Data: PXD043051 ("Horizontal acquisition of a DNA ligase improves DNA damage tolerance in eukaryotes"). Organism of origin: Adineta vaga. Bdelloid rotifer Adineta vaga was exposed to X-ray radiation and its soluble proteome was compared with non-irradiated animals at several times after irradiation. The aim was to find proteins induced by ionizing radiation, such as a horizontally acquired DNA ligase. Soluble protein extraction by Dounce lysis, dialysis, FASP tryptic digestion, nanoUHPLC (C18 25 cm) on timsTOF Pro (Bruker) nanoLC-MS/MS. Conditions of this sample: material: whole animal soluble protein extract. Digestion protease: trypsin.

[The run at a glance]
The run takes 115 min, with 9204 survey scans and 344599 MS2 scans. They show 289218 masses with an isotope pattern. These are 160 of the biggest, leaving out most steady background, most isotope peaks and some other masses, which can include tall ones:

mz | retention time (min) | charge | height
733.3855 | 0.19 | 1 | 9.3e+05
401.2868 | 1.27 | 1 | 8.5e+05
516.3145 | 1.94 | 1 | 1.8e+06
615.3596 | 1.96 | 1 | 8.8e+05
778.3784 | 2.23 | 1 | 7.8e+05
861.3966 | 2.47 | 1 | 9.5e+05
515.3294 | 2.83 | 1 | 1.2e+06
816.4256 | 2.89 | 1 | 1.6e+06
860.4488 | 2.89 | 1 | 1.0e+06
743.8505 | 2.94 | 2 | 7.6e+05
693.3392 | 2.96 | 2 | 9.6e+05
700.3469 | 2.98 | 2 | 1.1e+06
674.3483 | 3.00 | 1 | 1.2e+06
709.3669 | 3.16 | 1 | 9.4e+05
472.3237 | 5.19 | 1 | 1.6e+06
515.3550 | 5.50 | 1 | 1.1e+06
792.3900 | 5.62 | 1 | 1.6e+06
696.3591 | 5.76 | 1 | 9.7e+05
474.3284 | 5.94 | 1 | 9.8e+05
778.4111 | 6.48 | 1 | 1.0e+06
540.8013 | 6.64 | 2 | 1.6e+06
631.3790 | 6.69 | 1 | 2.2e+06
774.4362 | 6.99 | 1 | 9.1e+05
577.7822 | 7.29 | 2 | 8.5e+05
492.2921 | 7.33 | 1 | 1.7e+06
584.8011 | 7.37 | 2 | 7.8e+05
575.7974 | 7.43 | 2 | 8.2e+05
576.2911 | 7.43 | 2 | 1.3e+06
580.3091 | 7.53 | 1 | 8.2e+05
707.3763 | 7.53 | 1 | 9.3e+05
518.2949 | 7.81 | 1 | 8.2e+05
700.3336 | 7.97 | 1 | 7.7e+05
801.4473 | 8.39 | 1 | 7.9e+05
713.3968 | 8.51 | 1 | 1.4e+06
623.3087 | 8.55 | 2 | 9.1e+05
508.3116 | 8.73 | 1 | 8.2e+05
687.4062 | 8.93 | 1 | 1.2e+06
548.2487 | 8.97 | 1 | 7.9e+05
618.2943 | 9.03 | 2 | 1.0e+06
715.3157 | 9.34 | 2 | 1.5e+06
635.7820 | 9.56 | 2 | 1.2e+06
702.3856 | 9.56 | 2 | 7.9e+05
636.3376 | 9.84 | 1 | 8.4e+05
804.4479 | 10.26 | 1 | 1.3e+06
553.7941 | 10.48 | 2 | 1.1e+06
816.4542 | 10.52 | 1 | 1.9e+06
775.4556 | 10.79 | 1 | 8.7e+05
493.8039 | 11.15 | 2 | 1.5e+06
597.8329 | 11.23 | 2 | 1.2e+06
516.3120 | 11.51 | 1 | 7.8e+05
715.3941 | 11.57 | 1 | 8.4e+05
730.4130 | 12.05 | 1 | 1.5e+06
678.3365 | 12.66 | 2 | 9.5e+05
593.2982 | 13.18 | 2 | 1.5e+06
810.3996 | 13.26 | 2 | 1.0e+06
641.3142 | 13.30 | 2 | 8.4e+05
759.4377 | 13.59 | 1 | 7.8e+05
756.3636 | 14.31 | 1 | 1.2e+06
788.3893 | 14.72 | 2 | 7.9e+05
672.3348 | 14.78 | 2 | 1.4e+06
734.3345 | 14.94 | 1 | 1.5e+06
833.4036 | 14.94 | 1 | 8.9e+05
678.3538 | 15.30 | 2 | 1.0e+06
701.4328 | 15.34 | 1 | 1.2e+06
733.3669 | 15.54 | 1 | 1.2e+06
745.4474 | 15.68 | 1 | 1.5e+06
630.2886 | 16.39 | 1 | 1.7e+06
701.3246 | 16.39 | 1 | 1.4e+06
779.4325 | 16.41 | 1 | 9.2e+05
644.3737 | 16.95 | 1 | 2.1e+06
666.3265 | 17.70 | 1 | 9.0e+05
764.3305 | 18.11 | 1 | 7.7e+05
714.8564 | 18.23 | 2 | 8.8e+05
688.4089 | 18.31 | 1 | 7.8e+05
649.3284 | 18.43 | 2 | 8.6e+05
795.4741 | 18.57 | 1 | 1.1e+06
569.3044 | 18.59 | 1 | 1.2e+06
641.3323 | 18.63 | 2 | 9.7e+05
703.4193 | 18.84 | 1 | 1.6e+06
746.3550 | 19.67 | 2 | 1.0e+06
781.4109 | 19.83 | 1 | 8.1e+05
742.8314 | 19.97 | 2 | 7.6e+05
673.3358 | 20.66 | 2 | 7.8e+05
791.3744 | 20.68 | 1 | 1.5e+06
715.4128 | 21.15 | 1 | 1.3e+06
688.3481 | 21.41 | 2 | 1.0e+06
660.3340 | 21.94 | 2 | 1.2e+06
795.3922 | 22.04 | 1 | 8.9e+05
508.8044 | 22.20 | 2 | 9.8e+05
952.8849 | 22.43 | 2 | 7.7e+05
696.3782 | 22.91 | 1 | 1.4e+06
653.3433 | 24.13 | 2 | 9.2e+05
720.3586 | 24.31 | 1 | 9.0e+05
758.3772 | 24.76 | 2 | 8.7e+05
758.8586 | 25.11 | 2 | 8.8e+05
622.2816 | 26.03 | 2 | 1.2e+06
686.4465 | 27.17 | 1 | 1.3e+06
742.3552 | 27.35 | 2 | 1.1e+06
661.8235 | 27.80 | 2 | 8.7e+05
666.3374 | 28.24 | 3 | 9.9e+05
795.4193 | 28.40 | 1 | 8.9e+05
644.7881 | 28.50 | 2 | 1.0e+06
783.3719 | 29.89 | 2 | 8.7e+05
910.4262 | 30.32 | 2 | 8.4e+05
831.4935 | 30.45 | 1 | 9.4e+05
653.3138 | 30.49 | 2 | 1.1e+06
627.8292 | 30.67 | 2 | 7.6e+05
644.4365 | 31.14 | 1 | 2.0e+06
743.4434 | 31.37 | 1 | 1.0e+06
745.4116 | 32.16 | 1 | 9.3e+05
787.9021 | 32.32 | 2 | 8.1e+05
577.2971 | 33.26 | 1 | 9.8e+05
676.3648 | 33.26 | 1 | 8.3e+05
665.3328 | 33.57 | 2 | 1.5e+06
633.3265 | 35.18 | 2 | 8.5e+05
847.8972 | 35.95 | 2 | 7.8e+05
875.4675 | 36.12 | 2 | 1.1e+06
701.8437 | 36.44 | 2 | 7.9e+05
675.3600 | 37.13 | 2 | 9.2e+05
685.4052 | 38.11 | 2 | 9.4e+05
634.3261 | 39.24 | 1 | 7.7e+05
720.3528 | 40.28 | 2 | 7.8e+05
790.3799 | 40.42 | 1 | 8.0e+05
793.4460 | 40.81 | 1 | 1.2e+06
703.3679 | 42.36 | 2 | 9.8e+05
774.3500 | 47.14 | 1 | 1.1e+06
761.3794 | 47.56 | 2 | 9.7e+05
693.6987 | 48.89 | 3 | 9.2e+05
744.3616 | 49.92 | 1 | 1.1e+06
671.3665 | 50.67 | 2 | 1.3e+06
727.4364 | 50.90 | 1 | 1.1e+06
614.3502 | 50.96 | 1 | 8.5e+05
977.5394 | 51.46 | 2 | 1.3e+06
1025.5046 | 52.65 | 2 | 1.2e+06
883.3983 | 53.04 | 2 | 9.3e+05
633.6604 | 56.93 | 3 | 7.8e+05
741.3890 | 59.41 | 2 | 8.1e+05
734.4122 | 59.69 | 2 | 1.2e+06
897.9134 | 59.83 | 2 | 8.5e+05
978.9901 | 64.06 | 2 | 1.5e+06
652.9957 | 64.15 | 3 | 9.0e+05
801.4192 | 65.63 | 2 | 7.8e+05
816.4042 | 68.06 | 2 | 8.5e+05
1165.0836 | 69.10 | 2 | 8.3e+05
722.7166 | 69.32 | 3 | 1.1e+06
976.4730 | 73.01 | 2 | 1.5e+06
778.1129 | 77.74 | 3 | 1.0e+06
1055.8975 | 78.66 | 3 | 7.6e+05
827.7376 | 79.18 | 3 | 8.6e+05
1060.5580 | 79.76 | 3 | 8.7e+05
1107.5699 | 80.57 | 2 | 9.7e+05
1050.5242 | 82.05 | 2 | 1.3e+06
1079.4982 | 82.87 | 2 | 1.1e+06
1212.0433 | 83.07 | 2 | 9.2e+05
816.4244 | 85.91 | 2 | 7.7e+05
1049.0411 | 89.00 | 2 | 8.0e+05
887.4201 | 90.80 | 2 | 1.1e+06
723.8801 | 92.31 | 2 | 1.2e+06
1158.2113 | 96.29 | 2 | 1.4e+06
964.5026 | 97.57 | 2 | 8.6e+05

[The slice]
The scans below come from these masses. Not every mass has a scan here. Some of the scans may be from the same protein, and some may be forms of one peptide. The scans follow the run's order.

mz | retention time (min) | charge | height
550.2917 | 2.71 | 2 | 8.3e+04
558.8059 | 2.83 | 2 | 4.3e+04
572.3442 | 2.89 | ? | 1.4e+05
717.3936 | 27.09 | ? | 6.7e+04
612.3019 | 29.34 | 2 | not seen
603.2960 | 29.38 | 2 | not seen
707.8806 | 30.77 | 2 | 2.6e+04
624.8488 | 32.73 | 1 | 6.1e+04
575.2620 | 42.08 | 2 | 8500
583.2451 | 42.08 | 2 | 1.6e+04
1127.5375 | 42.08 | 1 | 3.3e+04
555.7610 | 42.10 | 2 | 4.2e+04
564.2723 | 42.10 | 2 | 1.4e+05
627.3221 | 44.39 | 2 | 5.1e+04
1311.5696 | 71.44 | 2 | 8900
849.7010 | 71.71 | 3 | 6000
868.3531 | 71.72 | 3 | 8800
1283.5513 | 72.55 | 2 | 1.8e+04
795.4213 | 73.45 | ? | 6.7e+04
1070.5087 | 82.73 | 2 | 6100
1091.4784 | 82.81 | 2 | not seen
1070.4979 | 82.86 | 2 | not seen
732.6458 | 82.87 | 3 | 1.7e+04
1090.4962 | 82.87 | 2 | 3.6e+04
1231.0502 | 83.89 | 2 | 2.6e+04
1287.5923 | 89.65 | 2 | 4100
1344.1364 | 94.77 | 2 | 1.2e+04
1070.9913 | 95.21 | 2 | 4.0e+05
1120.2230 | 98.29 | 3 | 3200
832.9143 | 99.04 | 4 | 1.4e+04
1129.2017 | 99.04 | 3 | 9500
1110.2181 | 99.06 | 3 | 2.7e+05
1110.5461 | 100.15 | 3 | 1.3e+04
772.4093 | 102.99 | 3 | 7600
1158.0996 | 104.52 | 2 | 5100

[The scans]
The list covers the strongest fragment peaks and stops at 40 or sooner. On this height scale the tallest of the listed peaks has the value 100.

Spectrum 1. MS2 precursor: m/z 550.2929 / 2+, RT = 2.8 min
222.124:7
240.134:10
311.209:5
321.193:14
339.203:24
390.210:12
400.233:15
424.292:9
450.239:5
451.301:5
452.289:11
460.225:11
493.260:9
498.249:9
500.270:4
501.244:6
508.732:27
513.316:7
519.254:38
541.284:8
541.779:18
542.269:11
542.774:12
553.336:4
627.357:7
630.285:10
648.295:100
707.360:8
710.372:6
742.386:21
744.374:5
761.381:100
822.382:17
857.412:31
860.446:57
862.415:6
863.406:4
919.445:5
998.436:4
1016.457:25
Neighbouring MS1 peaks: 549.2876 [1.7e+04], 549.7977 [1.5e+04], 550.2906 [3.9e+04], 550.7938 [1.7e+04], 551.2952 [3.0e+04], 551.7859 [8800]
Proposed peptide: [Gln->pyro-Glu]-QKVIEESQR
Assignment confidence: very strong
From: 14-3-3 domain-containing protein (BJG266_LOCUS13624, A0A814XEX3, Adineta steineri)
Annotated peaks: b2-18 (222.124) | b2 (240.134) | a3 (311.209) | b3-18 (321.193) | b3 (339.203) | y3 (390.210) | a4 (424.292) | b4 (452.289) | y4-18 (501.244) | y4 (519.254) | p-18^2 (541.284) | p-17^2 (541.779) | y5-18 (630.285) | y5 (648.295) | b6 (710.372) | y6 (761.381) | y7 (860.446)

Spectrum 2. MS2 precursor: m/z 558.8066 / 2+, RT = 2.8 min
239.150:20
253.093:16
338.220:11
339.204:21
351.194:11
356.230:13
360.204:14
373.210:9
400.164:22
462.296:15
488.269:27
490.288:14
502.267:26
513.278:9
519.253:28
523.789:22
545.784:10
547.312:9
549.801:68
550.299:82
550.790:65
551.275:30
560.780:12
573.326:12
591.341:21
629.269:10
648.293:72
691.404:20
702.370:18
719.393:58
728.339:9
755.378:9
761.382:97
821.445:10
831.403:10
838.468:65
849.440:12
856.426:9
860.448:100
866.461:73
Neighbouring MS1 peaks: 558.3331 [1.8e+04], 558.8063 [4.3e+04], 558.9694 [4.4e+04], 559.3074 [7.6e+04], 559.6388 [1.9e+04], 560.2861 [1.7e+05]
Relative to scan 1, the neutral mass is about 17.03 Da heavier. Shared peaks include that scan's y4, y5, y6 and y7. Moved by the same mass: that scan's b3 to 356.230.
Proposed peptide: QKVIEESQR
Assignment confidence: very strong
From: 14-3-3 domain-containing protein (BJG266_LOCUS13624, A0A814XEX3, Adineta steineri)
Annotated peaks: b2-18 (239.150) | b3-18 (338.220) | b3-17 (339.204) | b3 (356.230) | y4 (519.253) | p-18^2 (549.801) | p-18^2 13C (550.299) | y5 (648.293) | y6 (761.382) | y7 (860.448)

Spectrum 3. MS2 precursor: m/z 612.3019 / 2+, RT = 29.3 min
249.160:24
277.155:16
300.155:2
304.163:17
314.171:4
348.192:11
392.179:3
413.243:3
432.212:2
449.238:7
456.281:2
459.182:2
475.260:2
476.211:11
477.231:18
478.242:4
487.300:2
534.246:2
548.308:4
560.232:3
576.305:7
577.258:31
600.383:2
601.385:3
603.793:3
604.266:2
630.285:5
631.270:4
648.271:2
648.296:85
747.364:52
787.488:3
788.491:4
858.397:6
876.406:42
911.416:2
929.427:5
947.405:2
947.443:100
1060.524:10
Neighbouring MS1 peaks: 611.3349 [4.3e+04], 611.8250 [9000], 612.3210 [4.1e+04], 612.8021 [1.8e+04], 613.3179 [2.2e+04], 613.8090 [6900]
Proposed peptide: YLAEVATGDER
Assignment confidence: very strong
From: 14-3-3 domain-containing protein (BJG266_LOCUS13624, A0A814XEX3, Adineta steineri)
Annotated peaks: a2 (249.160) | b2 (277.155) | int AEV (300.155) | y2 (304.163) | int LAE (314.171) | b3 (348.192) | int LAEV (413.243) | a4 (449.238) | y4-17 (459.182) | y4 (476.211) | b4 (477.231) | a5 (548.308) | y5-17 (560.232) | b5 (576.305) | y5 (577.258) | y6-18 (630.285) | y6-17 (631.270) | y6 (648.296) | y7 (747.364) | y8-18 (858.397) | y8 (876.406) | y9-18 (929.427) | y9 (947.443) | y10 (1060.524)

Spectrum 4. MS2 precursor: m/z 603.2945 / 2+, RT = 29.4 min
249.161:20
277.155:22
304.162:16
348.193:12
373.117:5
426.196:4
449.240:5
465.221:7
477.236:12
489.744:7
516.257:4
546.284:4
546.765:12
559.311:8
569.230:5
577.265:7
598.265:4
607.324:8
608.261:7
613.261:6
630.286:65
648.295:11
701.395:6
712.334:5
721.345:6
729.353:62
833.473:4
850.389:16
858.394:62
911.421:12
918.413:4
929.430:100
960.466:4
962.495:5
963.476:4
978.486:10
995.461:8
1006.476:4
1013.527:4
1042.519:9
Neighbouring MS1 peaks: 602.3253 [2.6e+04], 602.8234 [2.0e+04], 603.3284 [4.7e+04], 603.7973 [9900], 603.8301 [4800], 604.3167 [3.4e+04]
Proposed peptide: no confident match

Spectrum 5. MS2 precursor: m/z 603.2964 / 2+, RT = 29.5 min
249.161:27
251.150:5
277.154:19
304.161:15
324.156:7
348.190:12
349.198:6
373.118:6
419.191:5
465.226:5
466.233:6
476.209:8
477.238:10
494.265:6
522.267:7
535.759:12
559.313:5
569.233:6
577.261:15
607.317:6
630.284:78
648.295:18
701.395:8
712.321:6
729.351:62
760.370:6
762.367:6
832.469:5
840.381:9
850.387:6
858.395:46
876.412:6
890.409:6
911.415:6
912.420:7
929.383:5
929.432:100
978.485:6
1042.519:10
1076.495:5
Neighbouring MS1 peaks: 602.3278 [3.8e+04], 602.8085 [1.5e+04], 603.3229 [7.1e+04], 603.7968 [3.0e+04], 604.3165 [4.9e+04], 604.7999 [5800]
Proposed peptide: unidentified

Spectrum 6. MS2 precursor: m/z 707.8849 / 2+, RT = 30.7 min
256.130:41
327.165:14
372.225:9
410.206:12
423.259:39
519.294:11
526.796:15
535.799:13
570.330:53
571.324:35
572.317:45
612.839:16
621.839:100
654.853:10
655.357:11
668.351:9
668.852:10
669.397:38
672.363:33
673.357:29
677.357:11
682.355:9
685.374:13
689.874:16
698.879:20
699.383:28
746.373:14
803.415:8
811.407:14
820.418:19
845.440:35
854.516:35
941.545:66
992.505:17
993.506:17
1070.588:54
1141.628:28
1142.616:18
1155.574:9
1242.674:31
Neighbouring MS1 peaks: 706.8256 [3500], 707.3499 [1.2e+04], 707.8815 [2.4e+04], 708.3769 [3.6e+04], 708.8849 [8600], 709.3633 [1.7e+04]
Proposed peptide: ATTAESK[Carbamidomethyl]VFYLK
Assignment confidence: strong
From: 14-3-3 domain-containing protein (BJG266_LOCUS13624, A0A814XEX3, Adineta steineri)
Annotated peaks: b3-18 (256.130) | b4-18 (327.165) | int SK[Carbamidomethyl]V (372.225) | int VFY (410.206) | y3 (423.259) | int SK[Carbamidomethyl]VF (519.294) | y8-18^2 (526.796) | y8^2 (535.799) | y4 (570.330) | y9^2 (571.324) | y10-18^2 (612.839) | y10^2 (621.839) | y5 (669.397) | y11^2 (672.363) | p-18^2 (698.879) | p-18^2 13C (699.383) | b7 (746.373) | b8 (845.440) | y6 (854.516) | y7 (941.545) | b9 (992.505) | b9 13C (993.506) | y8 (1070.588) | y9 (1141.628) | b10 (1155.574) | y10 (1242.674)

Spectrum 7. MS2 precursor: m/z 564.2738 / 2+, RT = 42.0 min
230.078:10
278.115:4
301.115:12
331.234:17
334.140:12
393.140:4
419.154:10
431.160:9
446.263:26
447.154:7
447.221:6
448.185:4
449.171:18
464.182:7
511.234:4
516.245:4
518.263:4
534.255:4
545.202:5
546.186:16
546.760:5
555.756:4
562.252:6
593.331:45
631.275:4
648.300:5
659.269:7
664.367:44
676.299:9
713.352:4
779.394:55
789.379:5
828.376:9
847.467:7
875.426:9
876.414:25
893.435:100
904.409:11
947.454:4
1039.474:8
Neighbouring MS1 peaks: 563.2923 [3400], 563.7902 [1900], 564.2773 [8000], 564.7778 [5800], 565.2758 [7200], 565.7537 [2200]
Proposed peptide: AYNDAFDIAK
Assignment confidence: very strong
From: 14-3-3 domain-containing protein (BJG266_LOCUS13624, A0A814XEX3, Adineta steineri)
Annotated peaks: int ND (230.078) | int YN (278.115) | int NDA (301.115) | y3 (331.234) | int DAF (334.140) | int YND (393.140) | y4 (446.263) | b4-17 (447.154) | y8^2 (447.221) | int NDAF (448.185) | int DAFD (449.171) | b4 (464.182) | p-17^2 (555.756) | y5 (593.331) | y6 (664.367) | y7 (779.394) | y8-18 (875.426) | y8-17 (876.414) | y8 (893.435) | y9-17 (1039.474)

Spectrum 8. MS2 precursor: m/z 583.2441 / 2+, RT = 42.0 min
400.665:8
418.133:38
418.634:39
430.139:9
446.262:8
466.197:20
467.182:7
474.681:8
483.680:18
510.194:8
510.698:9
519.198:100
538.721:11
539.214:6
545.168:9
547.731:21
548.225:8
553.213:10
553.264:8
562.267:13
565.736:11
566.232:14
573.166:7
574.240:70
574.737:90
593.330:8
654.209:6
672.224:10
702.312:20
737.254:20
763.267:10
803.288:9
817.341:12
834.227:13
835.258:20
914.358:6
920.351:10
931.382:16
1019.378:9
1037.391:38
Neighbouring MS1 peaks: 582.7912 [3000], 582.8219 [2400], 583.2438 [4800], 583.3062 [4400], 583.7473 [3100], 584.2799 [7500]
Relative to scan 7, the neutral mass is about 37.94 Da heavier. Shared peaks include scan 7's y4 and y5. Moved by the same mass, divided by the ion's charge: that scan's y7 to 817.341, y8 to 931.382, y8^2 to 466.197.
Proposed peptide: AYNDAFDIAK with a calcium ion in place of two protons (+37.947 Da) (unlocalised)
Assignment confidence: strong
From: 14-3-3 domain-containing protein (BJG266_LOCUS13624, A0A814XEX3, Adineta steineri)
Annotated peaks: y7-17^2 (400.665) | y4 (446.262) | y8^2 (466.197) | y9-18^2 (538.721) | y9-17^2 (539.214) | a5 (545.168) | y9^2 (547.731) | b5 (573.166) | p-18^2 (574.240) | p-17^2 (574.737) | y5 (593.330) | y7 (817.341) | b7 (835.258) | y8-17 (914.358) | y8 (931.382) | b9 (1019.378)

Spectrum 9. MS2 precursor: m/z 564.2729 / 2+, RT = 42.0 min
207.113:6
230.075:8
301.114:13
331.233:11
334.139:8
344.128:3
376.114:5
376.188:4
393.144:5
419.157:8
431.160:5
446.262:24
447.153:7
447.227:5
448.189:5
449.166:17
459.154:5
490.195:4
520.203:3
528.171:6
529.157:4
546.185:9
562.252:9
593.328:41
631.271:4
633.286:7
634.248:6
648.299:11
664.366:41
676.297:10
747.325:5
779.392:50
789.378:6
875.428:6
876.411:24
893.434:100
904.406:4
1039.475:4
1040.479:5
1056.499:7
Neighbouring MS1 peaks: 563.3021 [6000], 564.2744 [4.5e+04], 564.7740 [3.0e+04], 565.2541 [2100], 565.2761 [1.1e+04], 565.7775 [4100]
The same precursor as scan 7 and at about the same time. Recurring here: scan 7's y3, y4, y5, y6, y7 and y8.
Proposed peptide: AYNDAFDIAK
Assignment confidence: very strong
From: 14-3-3 domain-containing protein (BJG266_LOCUS13624, A0A814XEX3, Adineta steineri)
Annotated peaks: a2 (207.113) | int ND (230.075) | int NDA (301.114) | y3 (331.233) | int DAF (334.139) | int FDI (376.188) | y4 (446.262) | b4-17 (447.153) | int AFDI (447.227) | int DAFD (449.166) | y5 (593.328) | y6 (664.366) | y7 (779.392) | y8-18 (875.428) | y8-17 (876.411) | y8 (893.434) | y9-17 (1039.475) | y9 (1056.499)

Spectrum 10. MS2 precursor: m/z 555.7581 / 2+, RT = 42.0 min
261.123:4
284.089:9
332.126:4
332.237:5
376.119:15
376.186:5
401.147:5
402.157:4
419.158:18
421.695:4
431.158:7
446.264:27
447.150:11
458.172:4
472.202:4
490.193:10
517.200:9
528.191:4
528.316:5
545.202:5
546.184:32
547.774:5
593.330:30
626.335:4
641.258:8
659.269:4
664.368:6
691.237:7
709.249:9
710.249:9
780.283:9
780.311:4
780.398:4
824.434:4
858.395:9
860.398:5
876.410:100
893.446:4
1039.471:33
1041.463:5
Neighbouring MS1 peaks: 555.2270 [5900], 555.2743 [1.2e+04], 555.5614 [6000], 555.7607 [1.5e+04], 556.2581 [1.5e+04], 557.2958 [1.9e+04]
Against scan 9, this peptide measures about 17.03 Da lighter. Shared peaks include that scan's y4, y5 and y6. Moved by the same mass: scan 9's y8 to 876.410, y9 to 1039.471.
Proposed peptide: AYN[Ammonia-loss]DAFDIAK
Assignment confidence: moderate
From: 14-3-3 domain-containing protein (BJG266_LOCUS13624, A0A814XEX3, Adineta steineri), if the peptide is right
Annotated peaks: int N[Ammonia-loss]DA (284.089) | b3 (332.126) | int FDI (376.186) | a4 (419.158) | int N[Ammonia-loss]DAF (431.158) | y4 (446.264) | b4 (447.150) | y5 (593.330) | y6 (664.368) | b7 (780.283) | y8-18 (858.395) | y8 (876.410) | y9 (1039.471)

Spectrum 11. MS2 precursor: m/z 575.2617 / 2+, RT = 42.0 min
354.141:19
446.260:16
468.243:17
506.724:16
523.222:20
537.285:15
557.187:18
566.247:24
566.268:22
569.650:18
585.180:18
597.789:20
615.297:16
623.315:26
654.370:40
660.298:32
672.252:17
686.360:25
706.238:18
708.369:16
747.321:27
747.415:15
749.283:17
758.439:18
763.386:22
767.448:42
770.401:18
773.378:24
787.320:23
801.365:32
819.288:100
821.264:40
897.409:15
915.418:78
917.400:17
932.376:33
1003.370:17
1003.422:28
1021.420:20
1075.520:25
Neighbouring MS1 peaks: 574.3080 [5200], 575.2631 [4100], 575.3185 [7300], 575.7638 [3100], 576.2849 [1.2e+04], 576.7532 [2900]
Relative to scan 7, this peptide measures about 21.98 Da heavier. Moved by the same mass: that scan's y4 to 468.243, y7 to 801.365, y8 to 915.418.
Proposed peptide: AYNDAFDIAK plus a sodium ion in place of a proton (+21.982 Da), site not determined
Assignment confidence: strong
From: 14-3-3 domain-containing protein (BJG266_LOCUS13624, A0A814XEX3, Adineta steineri)
Annotated peaks: y4 (468.243) | p-18^2 (566.247) | y6 (686.360) | y7 (801.365) | b7 (819.288) | y8-18 (897.409) | y8 (915.418) | b8 (932.376) | b9 (1003.422)

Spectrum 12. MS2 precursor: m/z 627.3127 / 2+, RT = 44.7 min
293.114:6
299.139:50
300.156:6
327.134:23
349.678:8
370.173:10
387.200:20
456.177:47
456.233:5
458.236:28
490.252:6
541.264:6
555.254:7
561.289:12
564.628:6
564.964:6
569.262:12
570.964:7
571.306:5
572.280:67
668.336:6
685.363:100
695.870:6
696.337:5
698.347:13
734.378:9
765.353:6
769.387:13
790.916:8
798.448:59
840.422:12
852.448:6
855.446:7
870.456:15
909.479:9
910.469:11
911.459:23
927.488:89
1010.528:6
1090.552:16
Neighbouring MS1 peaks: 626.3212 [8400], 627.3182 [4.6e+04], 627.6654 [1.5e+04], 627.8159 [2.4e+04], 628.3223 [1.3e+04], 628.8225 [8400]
Proposed peptide: YYEILNAPDR
Assignment confidence: very strong
From: 14-3-3 domain-containing protein (BJG266_LOCUS13624, A0A814XEX3, Adineta steineri)
Annotated peaks: int YE (293.114) | a2 (299.139) | b2 (327.134) | y3-17 (370.173) | y3 (387.200) | b3 (456.177) | y4 (458.236) | a4 (541.264) | y5-17 (555.254) | b4 (569.262) | y5 (572.280) | y6-17 (668.336) | y6 (685.363) | y7 (798.448) | y8-18 (909.479) | y8-17 (910.469) | y8 (927.488) | y9 (1090.552)

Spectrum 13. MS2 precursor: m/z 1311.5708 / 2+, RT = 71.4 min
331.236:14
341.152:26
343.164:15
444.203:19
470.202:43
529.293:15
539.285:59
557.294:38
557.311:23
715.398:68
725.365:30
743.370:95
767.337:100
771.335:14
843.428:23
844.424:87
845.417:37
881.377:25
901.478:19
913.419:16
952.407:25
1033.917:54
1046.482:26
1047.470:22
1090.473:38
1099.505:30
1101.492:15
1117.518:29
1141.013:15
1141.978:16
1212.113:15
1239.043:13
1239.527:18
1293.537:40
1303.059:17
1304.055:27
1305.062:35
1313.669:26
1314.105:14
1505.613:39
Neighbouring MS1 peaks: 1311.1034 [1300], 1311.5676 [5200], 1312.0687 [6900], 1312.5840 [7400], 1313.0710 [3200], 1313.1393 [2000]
Proposed peptide: DNLTLWTSDAPDADEANPPEEH[Carbamidomethyl]Q
Assignment confidence: weak
From: 14-3-3 domain-containing protein (BJG266_LOCUS13624, A0A814XEX3, Adineta steineri), if the peptide is right
Annotated peaks: y2 (341.152) | b3 (343.164) | b4 (444.203) | y3 (470.202) | b5-18 (539.285) | b5 (557.294) | b6-18 (725.365) | b6 (743.370) | b7 (844.424) | b9 (1046.482) | b10-18 (1099.505) | b10 (1117.518) | y11 (1293.537) | p-17^2 (1303.059) | y13 (1505.613)

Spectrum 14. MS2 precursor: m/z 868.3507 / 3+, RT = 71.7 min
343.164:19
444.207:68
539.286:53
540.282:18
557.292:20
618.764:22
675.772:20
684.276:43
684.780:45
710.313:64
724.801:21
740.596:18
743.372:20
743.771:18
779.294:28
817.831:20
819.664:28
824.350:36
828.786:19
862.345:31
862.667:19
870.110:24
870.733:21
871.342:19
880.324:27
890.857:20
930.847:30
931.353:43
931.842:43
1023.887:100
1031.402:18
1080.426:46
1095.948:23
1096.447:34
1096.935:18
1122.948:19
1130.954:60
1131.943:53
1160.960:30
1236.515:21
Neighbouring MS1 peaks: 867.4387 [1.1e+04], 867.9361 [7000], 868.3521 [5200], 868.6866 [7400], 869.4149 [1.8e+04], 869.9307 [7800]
Proposed peptide: DNLTLWTSDAPDADEANPPEEHQ, carrying a calcium ion in place of two protons (+37.947 Da) at an undetermined site
Assignment confidence: weak
From: 14-3-3 domain-containing protein (BJG266_LOCUS13624, A0A814XEX3, Adineta steineri), if the peptide is right
Annotated peaks: b3 (343.164) | b4 (444.207) | b5-18 (539.286) | b5 (557.292) | y11^2 (618.764) | b6 (743.372) | y13^2 (743.771) | y14^2 (779.294) | p-18^3 (862.345) | p-17^3 (862.667) | y16^2 (880.324) | y17^2 (930.847) | y17^2 13C (931.353) | y18^2 (1023.887) | y19^2 (1080.426) | y20^2 (1130.954) | y11 (1236.515)

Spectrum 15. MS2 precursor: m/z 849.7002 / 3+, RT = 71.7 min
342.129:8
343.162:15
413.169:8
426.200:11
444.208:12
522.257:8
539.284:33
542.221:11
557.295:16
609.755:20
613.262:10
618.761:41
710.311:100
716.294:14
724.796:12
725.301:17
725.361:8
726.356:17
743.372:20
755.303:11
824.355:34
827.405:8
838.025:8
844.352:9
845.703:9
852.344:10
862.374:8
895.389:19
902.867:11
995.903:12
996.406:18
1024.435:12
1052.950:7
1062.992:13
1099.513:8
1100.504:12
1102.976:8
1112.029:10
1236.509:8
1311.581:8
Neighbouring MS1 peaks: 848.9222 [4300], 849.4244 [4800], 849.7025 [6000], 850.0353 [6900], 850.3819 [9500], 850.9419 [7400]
Proposed peptide: DNLTLWTS[Dehydrated]DAPDADEANPPEEHQ
Assignment confidence: very weak
Other possibilities: DNLTLWTSD[Dehydrated]APDADEANPPEEHQ - very weak
From: 14-3-3 domain-containing protein (BJG266_LOCUS13624, A0A814XEX3, Adineta steineri), if the peptide is right
Annotated peaks (best match): b3 (343.162) | b4-18 (426.200) | b4 (444.208) | b5-18 (539.284) | y4 (542.221) | b5 (557.295) | y11-18^2 (609.755) | y11^2 (618.761) | y13-17^2 (716.294) | y13^2 (724.796) | y13^2 13C (725.301) | b6-18 (725.361) | b6-17 (726.356) | b6 (743.372) | b7-17 (827.405) | y16^2 (852.344) | y17^2 (902.867) | y18^2 (995.903) | y18^2 13C (996.406) | b10 (1099.513) | y20^2 (1102.976) | y11 (1236.509) | b12 (1311.581)

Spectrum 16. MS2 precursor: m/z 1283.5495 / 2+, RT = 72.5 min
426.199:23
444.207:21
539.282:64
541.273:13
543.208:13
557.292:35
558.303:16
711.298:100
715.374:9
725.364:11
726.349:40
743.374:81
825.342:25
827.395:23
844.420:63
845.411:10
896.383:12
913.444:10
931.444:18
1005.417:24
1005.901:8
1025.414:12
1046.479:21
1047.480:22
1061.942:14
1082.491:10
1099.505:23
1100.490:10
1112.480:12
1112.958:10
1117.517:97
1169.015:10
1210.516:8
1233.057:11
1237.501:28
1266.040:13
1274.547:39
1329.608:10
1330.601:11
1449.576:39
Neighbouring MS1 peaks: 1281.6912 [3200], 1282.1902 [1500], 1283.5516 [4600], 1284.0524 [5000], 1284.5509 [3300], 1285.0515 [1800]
Proposed peptide: DNLTLWTSDAPDADEAN[Deamidated]PPEEHQ
Assignment confidence: moderate
Other possibilities: DNLTLWTSDAPDADEANPPEEHQ[Deamidated] - very weak
From: 14-3-3 domain-containing protein (BJG266_LOCUS13624, A0A814XEX3, Adineta steineri)
Annotated peaks (best match): b4-18 (426.199) | b4 (444.207) | b5-18 (539.282) | b5 (557.292) | a6 (715.374) | b6-18 (725.364) | b6-17 (726.349) | b6 (743.374) | b7-17 (827.395) | b7 (844.420) | b8-18 (913.444) | b8 (931.444) | y18^2 (1005.417) | b9 (1046.479) | b9 13C (1047.480) | y19^2 (1061.942) | b10-18 (1099.505) | b10-17 (1100.490) | y20^2 (1112.480) | b10 (1117.517) | y21^2 (1169.015) | b22^2 (1210.516) | y11 (1237.501) | p-18^2 (1274.547) | b12 (1329.608) | b12 13C (1330.601) | y13 (1449.576)

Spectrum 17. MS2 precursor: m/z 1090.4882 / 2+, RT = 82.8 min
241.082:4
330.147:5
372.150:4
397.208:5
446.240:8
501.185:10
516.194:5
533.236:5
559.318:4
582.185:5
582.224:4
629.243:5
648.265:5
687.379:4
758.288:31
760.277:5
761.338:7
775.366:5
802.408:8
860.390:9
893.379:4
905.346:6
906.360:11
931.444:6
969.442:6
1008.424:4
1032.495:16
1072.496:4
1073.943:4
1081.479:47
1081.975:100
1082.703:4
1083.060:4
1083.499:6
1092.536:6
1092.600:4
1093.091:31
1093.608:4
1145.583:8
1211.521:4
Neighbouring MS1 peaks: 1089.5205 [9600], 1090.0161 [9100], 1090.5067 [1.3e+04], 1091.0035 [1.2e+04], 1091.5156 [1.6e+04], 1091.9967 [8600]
Proposed peptide: QAFDDAIAELDTLNEDSYK and a sodium ion in place of a proton (+21.982 Da), position not fixed by the fragments
Assignment confidence: very weak
From: 14-3-3 domain-containing protein (BJG266_LOCUS13624, A0A814XEX3, Adineta steineri), if the peptide is right
Annotated peaks: b3-17 (330.147) | y3 (397.208) | b6 (648.265) | b7 (761.338) | y8 (969.442) | p-18^2 (1081.479) | p-17^2 (1081.975) | b11 (1211.521)

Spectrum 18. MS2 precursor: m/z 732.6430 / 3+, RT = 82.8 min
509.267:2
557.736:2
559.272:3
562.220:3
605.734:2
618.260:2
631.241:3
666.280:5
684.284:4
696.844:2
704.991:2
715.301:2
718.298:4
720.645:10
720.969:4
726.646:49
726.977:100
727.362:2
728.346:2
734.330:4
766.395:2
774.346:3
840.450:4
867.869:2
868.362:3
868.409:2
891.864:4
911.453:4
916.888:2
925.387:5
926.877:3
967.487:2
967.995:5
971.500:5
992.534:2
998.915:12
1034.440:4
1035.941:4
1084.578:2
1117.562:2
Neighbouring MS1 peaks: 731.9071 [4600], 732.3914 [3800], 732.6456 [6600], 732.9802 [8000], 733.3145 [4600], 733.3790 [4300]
Proposed peptide: QAFDDAIAELDTLNEDSYK with a calcium ion in place of two protons (+37.947 Da); the site is not settled
Assignment confidence: weak
From: 14-3-3 domain-containing protein (BJG266_LOCUS13624, A0A814XEX3, Adineta steineri), if the peptide is right
Annotated peaks: y10^2 (618.260) | b6-17 (631.241) | y17^3 (666.280) | y12^2 (718.298) | p-18^3 (726.646) | p-17^3 (726.977) | y15^2 (867.869) | y7 (868.409) | y16^2 (925.387) | y17^2 (998.915) | y18^2 (1034.440)

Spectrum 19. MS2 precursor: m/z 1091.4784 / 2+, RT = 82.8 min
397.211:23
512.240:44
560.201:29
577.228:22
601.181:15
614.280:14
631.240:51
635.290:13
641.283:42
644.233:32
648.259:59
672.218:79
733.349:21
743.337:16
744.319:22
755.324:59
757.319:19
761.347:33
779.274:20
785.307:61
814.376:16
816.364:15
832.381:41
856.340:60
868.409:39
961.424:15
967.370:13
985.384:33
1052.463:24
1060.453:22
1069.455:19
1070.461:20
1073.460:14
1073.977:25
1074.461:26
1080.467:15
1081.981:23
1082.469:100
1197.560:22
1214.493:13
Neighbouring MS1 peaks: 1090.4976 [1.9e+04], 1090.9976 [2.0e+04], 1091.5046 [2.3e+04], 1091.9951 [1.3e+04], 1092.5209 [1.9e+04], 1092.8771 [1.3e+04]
Proposed peptide: QAFDDAIAELDTLNEDSYK with an aluminium ion in place of three protons (+23.958 Da) (unlocalised)
Assignment confidence: strong
From: 14-3-3 domain-containing protein (BJG266_LOCUS13624, A0A814XEX3, Adineta steineri)
Annotated peaks: y3 (397.211) | y4 (512.240) | b5-17 (560.201) | b5 (577.228) | b6-17 (631.240) | y5 (641.283) | b6 (648.259) | b7-18 (743.337) | b7-17 (744.319) | y6 (755.324) | b7 (761.347) | b8-18 (814.376) | b8 (832.381) | y7 (868.409) | b9 (961.424) | p-18^2 (1082.469)

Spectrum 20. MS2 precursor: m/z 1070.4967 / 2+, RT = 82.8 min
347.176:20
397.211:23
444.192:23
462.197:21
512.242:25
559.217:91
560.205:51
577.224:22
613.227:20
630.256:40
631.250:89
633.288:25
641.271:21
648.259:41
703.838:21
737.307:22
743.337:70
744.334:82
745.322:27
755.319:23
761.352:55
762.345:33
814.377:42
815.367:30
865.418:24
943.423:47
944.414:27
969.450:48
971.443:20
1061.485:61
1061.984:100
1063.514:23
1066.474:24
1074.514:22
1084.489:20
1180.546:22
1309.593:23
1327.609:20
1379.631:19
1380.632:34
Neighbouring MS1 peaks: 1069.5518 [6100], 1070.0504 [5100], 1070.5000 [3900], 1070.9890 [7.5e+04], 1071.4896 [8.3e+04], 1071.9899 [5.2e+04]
Proposed peptide: no reliable match

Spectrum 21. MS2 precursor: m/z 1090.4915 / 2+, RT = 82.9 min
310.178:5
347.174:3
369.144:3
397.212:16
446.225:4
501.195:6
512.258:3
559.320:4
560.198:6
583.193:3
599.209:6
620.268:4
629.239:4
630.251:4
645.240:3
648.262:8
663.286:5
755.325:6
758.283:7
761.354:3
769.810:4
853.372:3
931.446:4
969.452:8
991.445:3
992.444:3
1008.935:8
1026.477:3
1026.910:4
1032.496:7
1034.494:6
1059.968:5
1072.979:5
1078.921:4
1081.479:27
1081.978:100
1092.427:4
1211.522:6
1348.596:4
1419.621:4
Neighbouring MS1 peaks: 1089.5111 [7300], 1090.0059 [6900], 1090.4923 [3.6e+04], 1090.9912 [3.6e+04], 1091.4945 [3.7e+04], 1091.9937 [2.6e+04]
Proposed peptide: QAFDDAIAELDTLNEDSYK with a sodium ion in place of a proton (+21.982 Da); the site is not settled
Assignment confidence: weak
From: 14-3-3 domain-containing protein (BJG266_LOCUS13624, A0A814XEX3, Adineta steineri), if the peptide is right
Annotated peaks: y2 (310.178) | b3 (347.174) | y3 (397.212) | b5-17 (560.198) | a6 (620.268) | b6-18 (630.251) | b6 (648.262) | y6 (755.325) | b7 (761.354) | y8 (969.452) | y18^2 (1026.477) | p-18^2 (1081.479) | p-17^2 (1081.978) | b11 (1211.522) | y11 (1348.596) | y12 (1419.621)

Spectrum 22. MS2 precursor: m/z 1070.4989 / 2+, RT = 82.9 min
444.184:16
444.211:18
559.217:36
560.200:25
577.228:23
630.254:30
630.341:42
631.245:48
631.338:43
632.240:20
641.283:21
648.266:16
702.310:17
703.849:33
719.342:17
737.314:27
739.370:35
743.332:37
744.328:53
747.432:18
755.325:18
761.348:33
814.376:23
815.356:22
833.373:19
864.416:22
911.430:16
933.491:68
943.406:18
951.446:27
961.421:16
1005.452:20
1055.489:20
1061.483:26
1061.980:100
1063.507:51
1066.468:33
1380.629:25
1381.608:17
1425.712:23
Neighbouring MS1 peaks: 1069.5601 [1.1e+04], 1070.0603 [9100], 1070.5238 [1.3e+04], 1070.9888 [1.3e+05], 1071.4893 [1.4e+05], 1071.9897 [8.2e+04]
Proposed peptide: QAFDDAIAELDT[Dehydrated]LNEDSYK
Assignment confidence: very weak
From: 14-3-3 domain-containing protein (BJG266_LOCUS13624, A0A814XEX3, Adineta steineri), if the peptide is right
Annotated peaks: b5-18 (559.217) | b5-17 (560.200) | b5 (577.228) | b6-18 (630.254) | b6-17 (631.245) | y5 (641.283) | b6 (648.266) | y6-18 (737.314) | b7-18 (743.332) | b7-17 (744.328) | y6 (755.325) | b7 (761.348) | b8-18 (814.376) | b8-17 (815.356) | y8 (951.446) | b9 (961.421) | p-18^2 (1061.483) | p-17^2 (1061.980) | y9 (1066.468)

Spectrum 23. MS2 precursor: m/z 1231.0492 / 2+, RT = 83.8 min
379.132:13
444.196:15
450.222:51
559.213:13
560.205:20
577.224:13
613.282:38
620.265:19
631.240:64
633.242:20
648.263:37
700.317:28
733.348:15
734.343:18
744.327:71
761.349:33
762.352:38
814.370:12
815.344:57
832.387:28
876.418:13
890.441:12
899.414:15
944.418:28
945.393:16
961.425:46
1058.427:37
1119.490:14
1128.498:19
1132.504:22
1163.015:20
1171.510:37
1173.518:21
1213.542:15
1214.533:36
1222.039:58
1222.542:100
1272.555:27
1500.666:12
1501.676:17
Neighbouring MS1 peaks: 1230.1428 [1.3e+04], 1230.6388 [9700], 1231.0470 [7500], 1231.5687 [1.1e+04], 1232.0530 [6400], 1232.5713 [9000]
Compared with scan 19, the neutral mass is about 279.14 Da heavier. Shared peaks include that scan's b5, b6, b7, b8 and b9.
Proposed peptide: QAFDDAIAELDTLNEDSYKDST
Assignment confidence: very strong
From: 14-3-3 domain-containing protein (BJG266_LOCUS13624, A0A814XEX3, Adineta steineri)
Annotated peaks: b4-18 (444.196) | y4 (450.222) | b5-18 (559.213) | b5-17 (560.205) | b5 (577.224) | y5 (613.282) | a6 (620.265) | b6-17 (631.240) | b6 (648.263) | y6 (700.317) | a7 (733.348) | b7-17 (744.327) | b7 (761.349) | b8-18 (814.370) | y7 (815.344) | b8 (832.387) | b9 (961.425) | y9 (1058.427) | b20-17^2 (1119.490) | b21-17^2 (1163.015) | y10 (1171.510) | p-18^2 (1222.039) | p-17^2 (1222.542) | y11 (1272.555) | y13 (1500.666) | y13 13C (1501.676)

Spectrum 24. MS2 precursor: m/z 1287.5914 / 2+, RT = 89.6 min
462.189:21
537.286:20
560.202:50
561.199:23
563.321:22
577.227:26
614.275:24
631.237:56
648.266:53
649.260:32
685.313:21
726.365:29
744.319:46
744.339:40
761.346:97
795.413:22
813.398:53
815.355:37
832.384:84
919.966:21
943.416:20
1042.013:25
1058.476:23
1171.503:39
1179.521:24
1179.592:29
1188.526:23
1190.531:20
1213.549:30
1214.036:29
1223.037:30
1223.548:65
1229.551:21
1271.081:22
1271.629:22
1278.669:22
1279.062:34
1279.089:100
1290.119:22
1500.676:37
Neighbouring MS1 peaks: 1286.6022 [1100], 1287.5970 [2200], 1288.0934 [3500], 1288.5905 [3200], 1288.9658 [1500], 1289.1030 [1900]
Compared with scan 23, this peptide measures about 113.08 Da heavier. Shared peaks include that scan's b5, b6, b7 and b8. Moved by the same mass: scan 23's y5 to 726.365 (y6 here), y6 to 813.398 (y7 here), y9 to 1171.503 (y10 here).
Proposed peptide: QAFDDAIAELDTLNEDSYKDSTL
Assignment confidence: strong
From: 14-3-3 domain-containing protein (BJG266_LOCUS13624, A0A814XEX3, Adineta steineri)
Annotated peaks: b4 (462.189) | b5-17 (560.202) | b5 (577.227) | b6-17 (631.237) | b6 (648.266) | y6 (726.365) | b7-17 (744.319) | b7 (761.346) | y7 (813.398) | b8-17 (815.355) | b8 (832.384) | b9-18 (943.416) | y10 (1171.503) | y21-17^2 (1179.521) | b22-17^2 (1213.549) | y22^2 (1223.548) | p-17^2 (1279.089) | y13 (1500.676)

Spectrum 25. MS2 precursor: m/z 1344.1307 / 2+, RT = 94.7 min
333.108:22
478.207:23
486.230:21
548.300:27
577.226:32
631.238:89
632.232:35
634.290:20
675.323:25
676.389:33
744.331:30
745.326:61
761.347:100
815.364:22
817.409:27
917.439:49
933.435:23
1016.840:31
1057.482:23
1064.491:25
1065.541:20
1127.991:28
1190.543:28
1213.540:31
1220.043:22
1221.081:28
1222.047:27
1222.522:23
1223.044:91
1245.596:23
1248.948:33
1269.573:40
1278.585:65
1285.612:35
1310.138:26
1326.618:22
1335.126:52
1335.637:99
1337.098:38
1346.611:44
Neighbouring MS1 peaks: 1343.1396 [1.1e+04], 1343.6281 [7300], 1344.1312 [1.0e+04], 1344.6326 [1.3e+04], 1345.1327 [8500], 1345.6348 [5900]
Against scan 23, this peptide measures about 226.16 Da heavier. Shared peaks include that scan's b5 and b7. Shifted by that mass: scan 23's y4 to 676.389 (y6 here).
Proposed peptide: QAFDDAIAELDTLNEDSYKDSTLI
Assignment confidence: strong
From: 14-3-3 domain-containing protein (BJG266_LOCUS13624, A0A814XEX3, Adineta steineri)
Annotated peaks: b5 (577.226) | b6-17 (631.238) | y6 (676.389) | b7 (761.347) | b8-17 (815.364) | b10-17 (1057.482) | b22-17^2 (1213.540) | b22^2 (1222.047) | b23-18^2 (1269.573) | b23^2 (1278.585) | p-18^2 (1335.126) | p-18^2 13C (1335.637)

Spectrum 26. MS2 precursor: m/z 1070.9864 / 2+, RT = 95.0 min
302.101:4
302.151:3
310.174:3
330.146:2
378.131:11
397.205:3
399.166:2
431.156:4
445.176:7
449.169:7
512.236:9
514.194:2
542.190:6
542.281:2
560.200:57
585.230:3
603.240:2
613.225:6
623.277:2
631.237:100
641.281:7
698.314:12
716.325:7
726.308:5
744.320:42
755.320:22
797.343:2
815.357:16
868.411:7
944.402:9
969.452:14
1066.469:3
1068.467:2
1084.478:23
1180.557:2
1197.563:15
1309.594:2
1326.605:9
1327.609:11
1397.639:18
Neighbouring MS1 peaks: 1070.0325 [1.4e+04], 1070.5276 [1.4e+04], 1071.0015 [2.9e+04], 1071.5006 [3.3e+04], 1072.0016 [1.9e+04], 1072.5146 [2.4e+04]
Against scan 19, this peptide measures about 40.98 Da lighter. Shared peaks include that scan's y3, y4, y5, y6 and y7.
Proposed peptide: [Gln->pyro-Glu]-QAFDDAIAELDTLNEDSYK
Assignment confidence: very strong
From: 14-3-3 domain-containing protein (BJG266_LOCUS13624, A0A814XEX3, Adineta steineri)
Annotated peaks: int DDA (302.101) | a3 (302.151) | y2 (310.174) | b3 (330.146) | int FDD (378.131) | y3 (397.205) | b4 (445.176) | int AFDD (449.169) | y4 (512.236) | b5-18 (542.190) | b5 (560.200) | a6 (603.240) | b6-18 (613.225) | b6 (631.237) | y5 (641.281) | a7 (716.325) | b7-18 (726.308) | b7 (744.320) | y6 (755.320) | b8-18 (797.343) | b8 (815.357) | y7 (868.411) | b9 (944.402) | y8 (969.452) | y9-18 (1066.469) | y9 (1084.478) | y10 (1197.563) | y11-17 (1309.594) | y11 (1326.605) | y11 13C (1327.609) | y12 (1397.639)

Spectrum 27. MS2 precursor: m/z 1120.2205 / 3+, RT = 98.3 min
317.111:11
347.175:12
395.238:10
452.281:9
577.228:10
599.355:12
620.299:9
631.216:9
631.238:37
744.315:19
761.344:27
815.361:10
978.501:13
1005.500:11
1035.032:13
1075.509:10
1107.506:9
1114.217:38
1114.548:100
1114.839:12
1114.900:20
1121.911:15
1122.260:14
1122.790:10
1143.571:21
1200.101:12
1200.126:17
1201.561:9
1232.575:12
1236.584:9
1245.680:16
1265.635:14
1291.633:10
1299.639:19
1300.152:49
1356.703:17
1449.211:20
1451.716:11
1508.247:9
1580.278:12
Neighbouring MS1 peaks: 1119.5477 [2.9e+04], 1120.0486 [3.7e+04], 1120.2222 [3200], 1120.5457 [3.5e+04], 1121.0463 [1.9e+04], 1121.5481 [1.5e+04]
Proposed peptide: QAFDDAIAELDTLNEDTYKDSTLIM[Oxidation]QLLR
Assignment confidence: very weak
Other possibilities: QAFDDAIAELDTLNEESYKDSTLIM[Oxidation]QLLR - very weak; QAFDDAIAELDTLNEDSYKD[Methyl]STLIM[Oxidation]QLLR - very weak; QAFDDAIAELDTLNED[Methyl]SYKDSTLIM[Oxidation]QLLR - very weak
From: 14-3-3 protein epsilon (EDS130_LOCUS19918, A0A815H153, Adineta ricciae), if the peptide is right
Annotated peaks (best match): b3 (347.175) | y6^2 (395.238) | b5 (577.228) | b6-17 (631.238) | b7-17 (744.315) | b7 (761.344) | b8-17 (815.361) | y16^2 (978.501) | y17^2 (1035.032) | p-18^3 (1114.217) | p-17^3 (1114.548) | y22^2 (1299.639) | y22^2 13C (1300.152) | y25^2 (1449.211) | y27^2 (1580.278)

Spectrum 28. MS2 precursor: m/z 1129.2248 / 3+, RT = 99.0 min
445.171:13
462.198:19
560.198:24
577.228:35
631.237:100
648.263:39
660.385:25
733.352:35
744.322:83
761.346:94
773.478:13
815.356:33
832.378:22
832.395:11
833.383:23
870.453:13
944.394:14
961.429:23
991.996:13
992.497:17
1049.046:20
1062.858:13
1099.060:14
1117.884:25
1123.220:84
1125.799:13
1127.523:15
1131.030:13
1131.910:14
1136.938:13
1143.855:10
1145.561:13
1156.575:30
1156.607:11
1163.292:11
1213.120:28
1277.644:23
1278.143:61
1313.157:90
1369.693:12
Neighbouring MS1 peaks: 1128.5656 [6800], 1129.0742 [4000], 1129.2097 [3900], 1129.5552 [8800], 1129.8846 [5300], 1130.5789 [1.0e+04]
Proposed peptide: QAFDDAIAELDTLNEDSYK[Carbamidomethyl]DSTLIMQLLR
Assignment confidence: very weak
From: 14-3-3 domain-containing protein (BJG266_LOCUS13624, A0A814XEX3, Adineta steineri), if the peptide is right
Annotated peaks: b4-17 (445.171) | b4 (462.198) | b5-17 (560.198) | b5 (577.228) | b6-17 (631.237) | b6 (648.263) | y5 (660.385) | a7 (733.352) | b7-17 (744.322) | b7 (761.346) | y6 (773.478) | b8-17 (815.356) | b8 (832.378) | y14^2 (870.453) | b9-17 (944.394) | b9 (961.429) | y16^2 (991.996) | y16^2 13C (992.497) | y27^3 (1062.858) | y18^2 (1099.060) | p-18^3 (1123.220) | y19^2 (1156.575) | y20^2 (1213.120) | y21^2 (1277.644) | y21^2 13C (1278.143) | y22^2 (1313.157) | y23^2 (1369.693)

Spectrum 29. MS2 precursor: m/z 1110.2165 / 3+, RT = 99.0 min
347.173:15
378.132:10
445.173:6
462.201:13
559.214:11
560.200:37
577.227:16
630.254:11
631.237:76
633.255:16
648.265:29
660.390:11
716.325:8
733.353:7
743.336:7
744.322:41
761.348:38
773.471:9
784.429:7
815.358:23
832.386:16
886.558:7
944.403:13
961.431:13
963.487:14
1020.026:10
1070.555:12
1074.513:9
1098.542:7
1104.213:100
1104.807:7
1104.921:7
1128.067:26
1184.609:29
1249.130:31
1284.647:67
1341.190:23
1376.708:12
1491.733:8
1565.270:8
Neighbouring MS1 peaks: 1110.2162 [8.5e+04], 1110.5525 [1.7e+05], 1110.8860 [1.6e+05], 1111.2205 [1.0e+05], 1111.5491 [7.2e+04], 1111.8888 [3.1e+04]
Relative to scan 24, this peptide measures about 754.46 Da heavier. Shared peaks include scan 24's b4, b5, b6, b7 and b8.
Proposed peptide: QAFDDAIAELDTLNEDSYKDSTLIMQLLR
Assignment confidence: very strong
From: 14-3-3 domain-containing protein (BJG266_LOCUS13624, A0A814XEX3, Adineta steineri)
Annotated peaks: b3 (347.173) | int FDD (378.132) | b4-17 (445.173) | b4 (462.201) | b5-18 (559.214) | b5-17 (560.200) | b5 (577.227) | b6-18 (630.254) | b6-17 (631.237) | b6 (648.265) | y5 (660.390) | a7 (733.353) | b7-18 (743.336) | b7-17 (744.322) | b7 (761.348) | y6 (773.471) | y13^2 (784.429) | b8-17 (815.358) | b8 (832.386) | y7 (886.558) | b9-17 (944.403) | b9 (961.431) | y16^2 (963.487) | y17^2 (1020.026) | y18^2 (1070.555) | b10 (1074.513) | p-18^3 (1104.213) | y19^2 (1128.067) | y20^2 (1184.609) | y21^2 (1249.130) | y22^2 (1284.647) | y23^2 (1341.190) | y24^2 (1376.708) | y26^2 (1491.733) | y27^2 (1565.270)

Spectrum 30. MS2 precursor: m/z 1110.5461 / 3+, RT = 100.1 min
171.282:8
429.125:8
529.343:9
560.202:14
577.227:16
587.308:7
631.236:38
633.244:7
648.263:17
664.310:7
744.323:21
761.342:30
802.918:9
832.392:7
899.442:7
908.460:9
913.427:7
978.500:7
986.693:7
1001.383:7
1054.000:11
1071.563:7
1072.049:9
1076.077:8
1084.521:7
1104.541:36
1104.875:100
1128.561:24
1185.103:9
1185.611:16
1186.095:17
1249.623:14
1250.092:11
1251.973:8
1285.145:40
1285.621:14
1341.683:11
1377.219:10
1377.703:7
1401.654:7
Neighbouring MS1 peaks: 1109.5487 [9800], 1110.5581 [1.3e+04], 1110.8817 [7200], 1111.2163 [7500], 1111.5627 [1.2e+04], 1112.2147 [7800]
Against scan 29, this peptide measures about 0.99 Da heavier. Recurring here: that scan's b5, b6, b7 and b8. Shifted by that mass, divided by the ion's charge: that scan's y19^2 to 1128.561, y20^2 to 1185.103, y21^2 to 1249.623, y22^2 to 1285.145, y23^2 to 1341.683.
Proposed peptide: QAFDDAIAELDTLN[Deamidated]EDSYKDSTLIMQLLR
Assignment confidence: moderate
Other possibilities: QAFDDAIAELDTLNEDSYKDSTLIMQ[Deamidated]LLR - very weak
From: 14-3-3 domain-containing protein (BJG266_LOCUS13624, A0A814XEX3, Adineta steineri), if the peptide is right
Annotated peaks (best match): y4 (529.343) | b5-17 (560.202) | b5 (577.227) | b6-17 (631.236) | b6 (648.263) | b7-17 (744.323) | b7 (761.342) | b8 (832.392) | p-18^3 (1104.541) | p-17^3 (1104.875) | y19^2 (1128.561) | y20^2 (1185.103) | y20^2 13C (1185.611) | y21^2 (1249.623) | y22^2 (1285.145) | y23^2 (1341.683) | y24^2 (1377.219)

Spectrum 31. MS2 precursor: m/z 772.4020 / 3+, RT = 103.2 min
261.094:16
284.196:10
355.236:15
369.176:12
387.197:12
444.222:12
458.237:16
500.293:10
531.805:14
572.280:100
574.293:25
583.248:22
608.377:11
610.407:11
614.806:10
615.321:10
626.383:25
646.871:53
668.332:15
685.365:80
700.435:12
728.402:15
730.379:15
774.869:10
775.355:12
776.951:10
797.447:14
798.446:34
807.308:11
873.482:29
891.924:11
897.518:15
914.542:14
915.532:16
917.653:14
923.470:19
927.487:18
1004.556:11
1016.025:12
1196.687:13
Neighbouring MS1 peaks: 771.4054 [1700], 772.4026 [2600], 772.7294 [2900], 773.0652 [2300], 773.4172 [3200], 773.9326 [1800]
Relative to scan 12, this peptide measures about 1061.57 Da heavier. Shared peaks include scan 12's y3, y4, y5, y6, y7 and y8.
Proposed peptide: LGLALNFSVFYYEILNAPDR
Assignment confidence: strong
From: 14-3-3 domain-containing protein (BJG266_LOCUS13624, A0A814XEX3, Adineta steineri)
Annotated peaks: b3 (284.196) | b4 (355.236) | y3 (387.197) | y4 (458.237) | y5 (572.280) | y6-17 (668.332) | y6 (685.365) | y7 (798.446) | b9-18 (897.518) | b9 (915.532) | y8 (927.487)

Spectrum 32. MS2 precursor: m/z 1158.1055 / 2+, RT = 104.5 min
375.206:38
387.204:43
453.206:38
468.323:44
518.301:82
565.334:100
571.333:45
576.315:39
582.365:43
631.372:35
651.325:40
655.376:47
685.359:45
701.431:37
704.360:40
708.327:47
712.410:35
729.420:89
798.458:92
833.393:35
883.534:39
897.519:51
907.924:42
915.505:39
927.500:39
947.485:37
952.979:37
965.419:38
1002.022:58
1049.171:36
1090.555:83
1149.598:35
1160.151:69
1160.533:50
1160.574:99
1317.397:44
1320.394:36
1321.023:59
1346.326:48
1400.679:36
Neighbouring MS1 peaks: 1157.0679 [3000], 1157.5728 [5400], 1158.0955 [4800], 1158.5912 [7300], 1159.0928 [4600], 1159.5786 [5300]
The same neutral mass as scan 31, in a different charge state. Shared peaks include scan 31's y3, y6, y7 and y8.
Proposed peptide: LGLALNFSVFYYEILNAPDR
Assignment confidence: strong
From: 14-3-3 domain-containing protein (BJG266_LOCUS13624, A0A814XEX3, Adineta steineri)
Annotated peaks: int LNF (375.206) | y3 (387.204) | b5 (468.323) | b6-17 (565.334) | b6 (582.365) | y6 (685.359) | b7-17 (712.410) | b7 (729.420) | y7 (798.458) | b9-18 (897.519) | y8 (927.500) | y9 (1090.555) | p-17^2 (1149.598) | y11 (1400.679)

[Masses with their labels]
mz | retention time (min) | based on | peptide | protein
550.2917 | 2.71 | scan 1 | [Gln->pyro-Glu]-QKVIEESQR | 14-3-3 domain-containing protein (A0A814XEX3)
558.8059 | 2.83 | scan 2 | QKVIEESQR | 14-3-3 domain-containing protein (A0A814XEX3)
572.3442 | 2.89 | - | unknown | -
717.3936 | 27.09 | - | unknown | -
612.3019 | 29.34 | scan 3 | YLAEVATGDER | 14-3-3 domain-containing protein (A0A814XEX3)
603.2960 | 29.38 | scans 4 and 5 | unknown | -
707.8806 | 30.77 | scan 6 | ATTAESK[Carbamidomethyl]VFYLK | 14-3-3 domain-containing protein (A0A814XEX3)
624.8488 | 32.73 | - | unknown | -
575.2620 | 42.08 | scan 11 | AYNDAFDIAK + a sodium ion in place of a proton (+21.982 Da) (site open) | 14-3-3 domain-containing protein (A0A814XEX3)
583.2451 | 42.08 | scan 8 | AYNDAFDIAK + a calcium ion in place of two protons (+37.947 Da) (site open) | 14-3-3 domain-containing protein (A0A814XEX3)
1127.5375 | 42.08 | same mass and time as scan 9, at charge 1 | AYNDAFDIAK | 14-3-3 domain-containing protein (A0A814XEX3)
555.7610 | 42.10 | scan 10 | AYN[Ammonia-loss]DAFDIAK (uncertain) | 14-3-3 domain-containing protein (A0A814XEX3), if the peptide is right
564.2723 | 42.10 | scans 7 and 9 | AYNDAFDIAK | 14-3-3 domain-containing protein (A0A814XEX3)
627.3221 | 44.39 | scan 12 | YYEILNAPDR | 14-3-3 domain-containing protein (A0A814XEX3)
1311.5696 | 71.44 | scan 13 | DNLTLWTSDAPDADEANPPEEH[Carbamidomethyl]Q (only a guess) | 14-3-3 domain-containing protein (A0A814XEX3), if the peptide is right
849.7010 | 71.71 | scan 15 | DNLTLWTS[Dehydrated]DAPDADEANPPEEHQ (only a guess) | 14-3-3 domain-containing protein (A0A814XEX3), if the peptide is right
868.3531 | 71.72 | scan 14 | DNLTLWTSDAPDADEANPPEEHQ and a calcium ion in place of two protons (+37.947 Da), position not fixed by the fragments (only a guess) | 14-3-3 domain-containing protein (A0A814XEX3), if the peptide is right
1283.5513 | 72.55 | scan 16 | DNLTLWTSDAPDADEAN[Deamidated]PPEEHQ (site uncertain) | 14-3-3 domain-containing protein (A0A814XEX3)
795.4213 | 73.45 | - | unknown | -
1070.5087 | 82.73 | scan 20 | unknown | -
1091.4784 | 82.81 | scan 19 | QAFDDAIAELDTLNEDSYK plus an aluminium ion in place of three protons (+23.958 Da), site not determined | 14-3-3 domain-containing protein (A0A814XEX3)
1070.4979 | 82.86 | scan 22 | QAFDDAIAELDT[Dehydrated]LNEDSYK (only a guess) | 14-3-3 domain-containing protein (A0A814XEX3), if the peptide is right
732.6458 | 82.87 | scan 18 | QAFDDAIAELDTLNEDSYK, carrying a calcium ion in place of two protons (+37.947 Da) at an undetermined site (only a guess) | 14-3-3 domain-containing protein (A0A814XEX3), if the peptide is right
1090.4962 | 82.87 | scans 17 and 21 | QAFDDAIAELDTLNEDSYK, carrying a sodium ion in place of a proton (+21.982 Da) at an undetermined site (only a guess) | 14-3-3 domain-containing protein (A0A814XEX3), if the peptide is right
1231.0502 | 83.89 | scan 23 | QAFDDAIAELDTLNEDSYKDST | 14-3-3 domain-containing protein (A0A814XEX3)
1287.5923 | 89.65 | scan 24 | QAFDDAIAELDTLNEDSYKDSTL | 14-3-3 domain-containing protein (A0A814XEX3)
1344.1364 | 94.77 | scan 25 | QAFDDAIAELDTLNEDSYKDSTLI | 14-3-3 domain-containing protein (A0A814XEX3)
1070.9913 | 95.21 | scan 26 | [Gln->pyro-Glu]-QAFDDAIAELDTLNEDSYK | 14-3-3 domain-containing protein (A0A814XEX3)
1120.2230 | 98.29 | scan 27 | QAFDDAIAELDTLNEDTYKDSTLIM[Oxidation]QLLR (only a guess) | 14-3-3 protein epsilon (A0A815H153), if the peptide is right
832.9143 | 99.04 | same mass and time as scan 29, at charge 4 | QAFDDAIAELDTLNEDSYKDSTLIMQLLR | 14-3-3 domain-containing protein (A0A814XEX3)
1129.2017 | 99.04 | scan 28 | QAFDDAIAELDTLNEDSYK[Carbamidomethyl]DSTLIMQLLR (only a guess) | 14-3-3 domain-containing protein (A0A814XEX3), if the peptide is right
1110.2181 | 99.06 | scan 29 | QAFDDAIAELDTLNEDSYKDSTLIMQLLR | 14-3-3 domain-containing protein (A0A814XEX3)
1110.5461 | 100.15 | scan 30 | QAFDDAIAELDTLN[Deamidated]EDSYKDSTLIMQLLR (uncertain) | 14-3-3 domain-containing protein (A0A814XEX3), if the peptide is right
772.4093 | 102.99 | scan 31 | LGLALNFSVFYYEILNAPDR | 14-3-3 domain-containing protein (A0A814XEX3)
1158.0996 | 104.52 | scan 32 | LGLALNFSVFYYEILNAPDR | 14-3-3 domain-containing protein (A0A814XEX3)

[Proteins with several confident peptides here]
- Scans 1, 2, 3, 6, 7, 8, 9, 11, 12, 16, 19, 23, 24, 25, 26, 29, 31 and 32: 12 peptides of 14-3-3 domain-containing protein (BJG266_LOCUS13624, A0A814XEX3, Adineta steineri). These scans cover residues 110-121, 129-158, 169-188 and 195-246 of its 246 residues. Scans 10, 13, 14, 15, 17, 18, 21, 22, 28 and 30 may belong here too.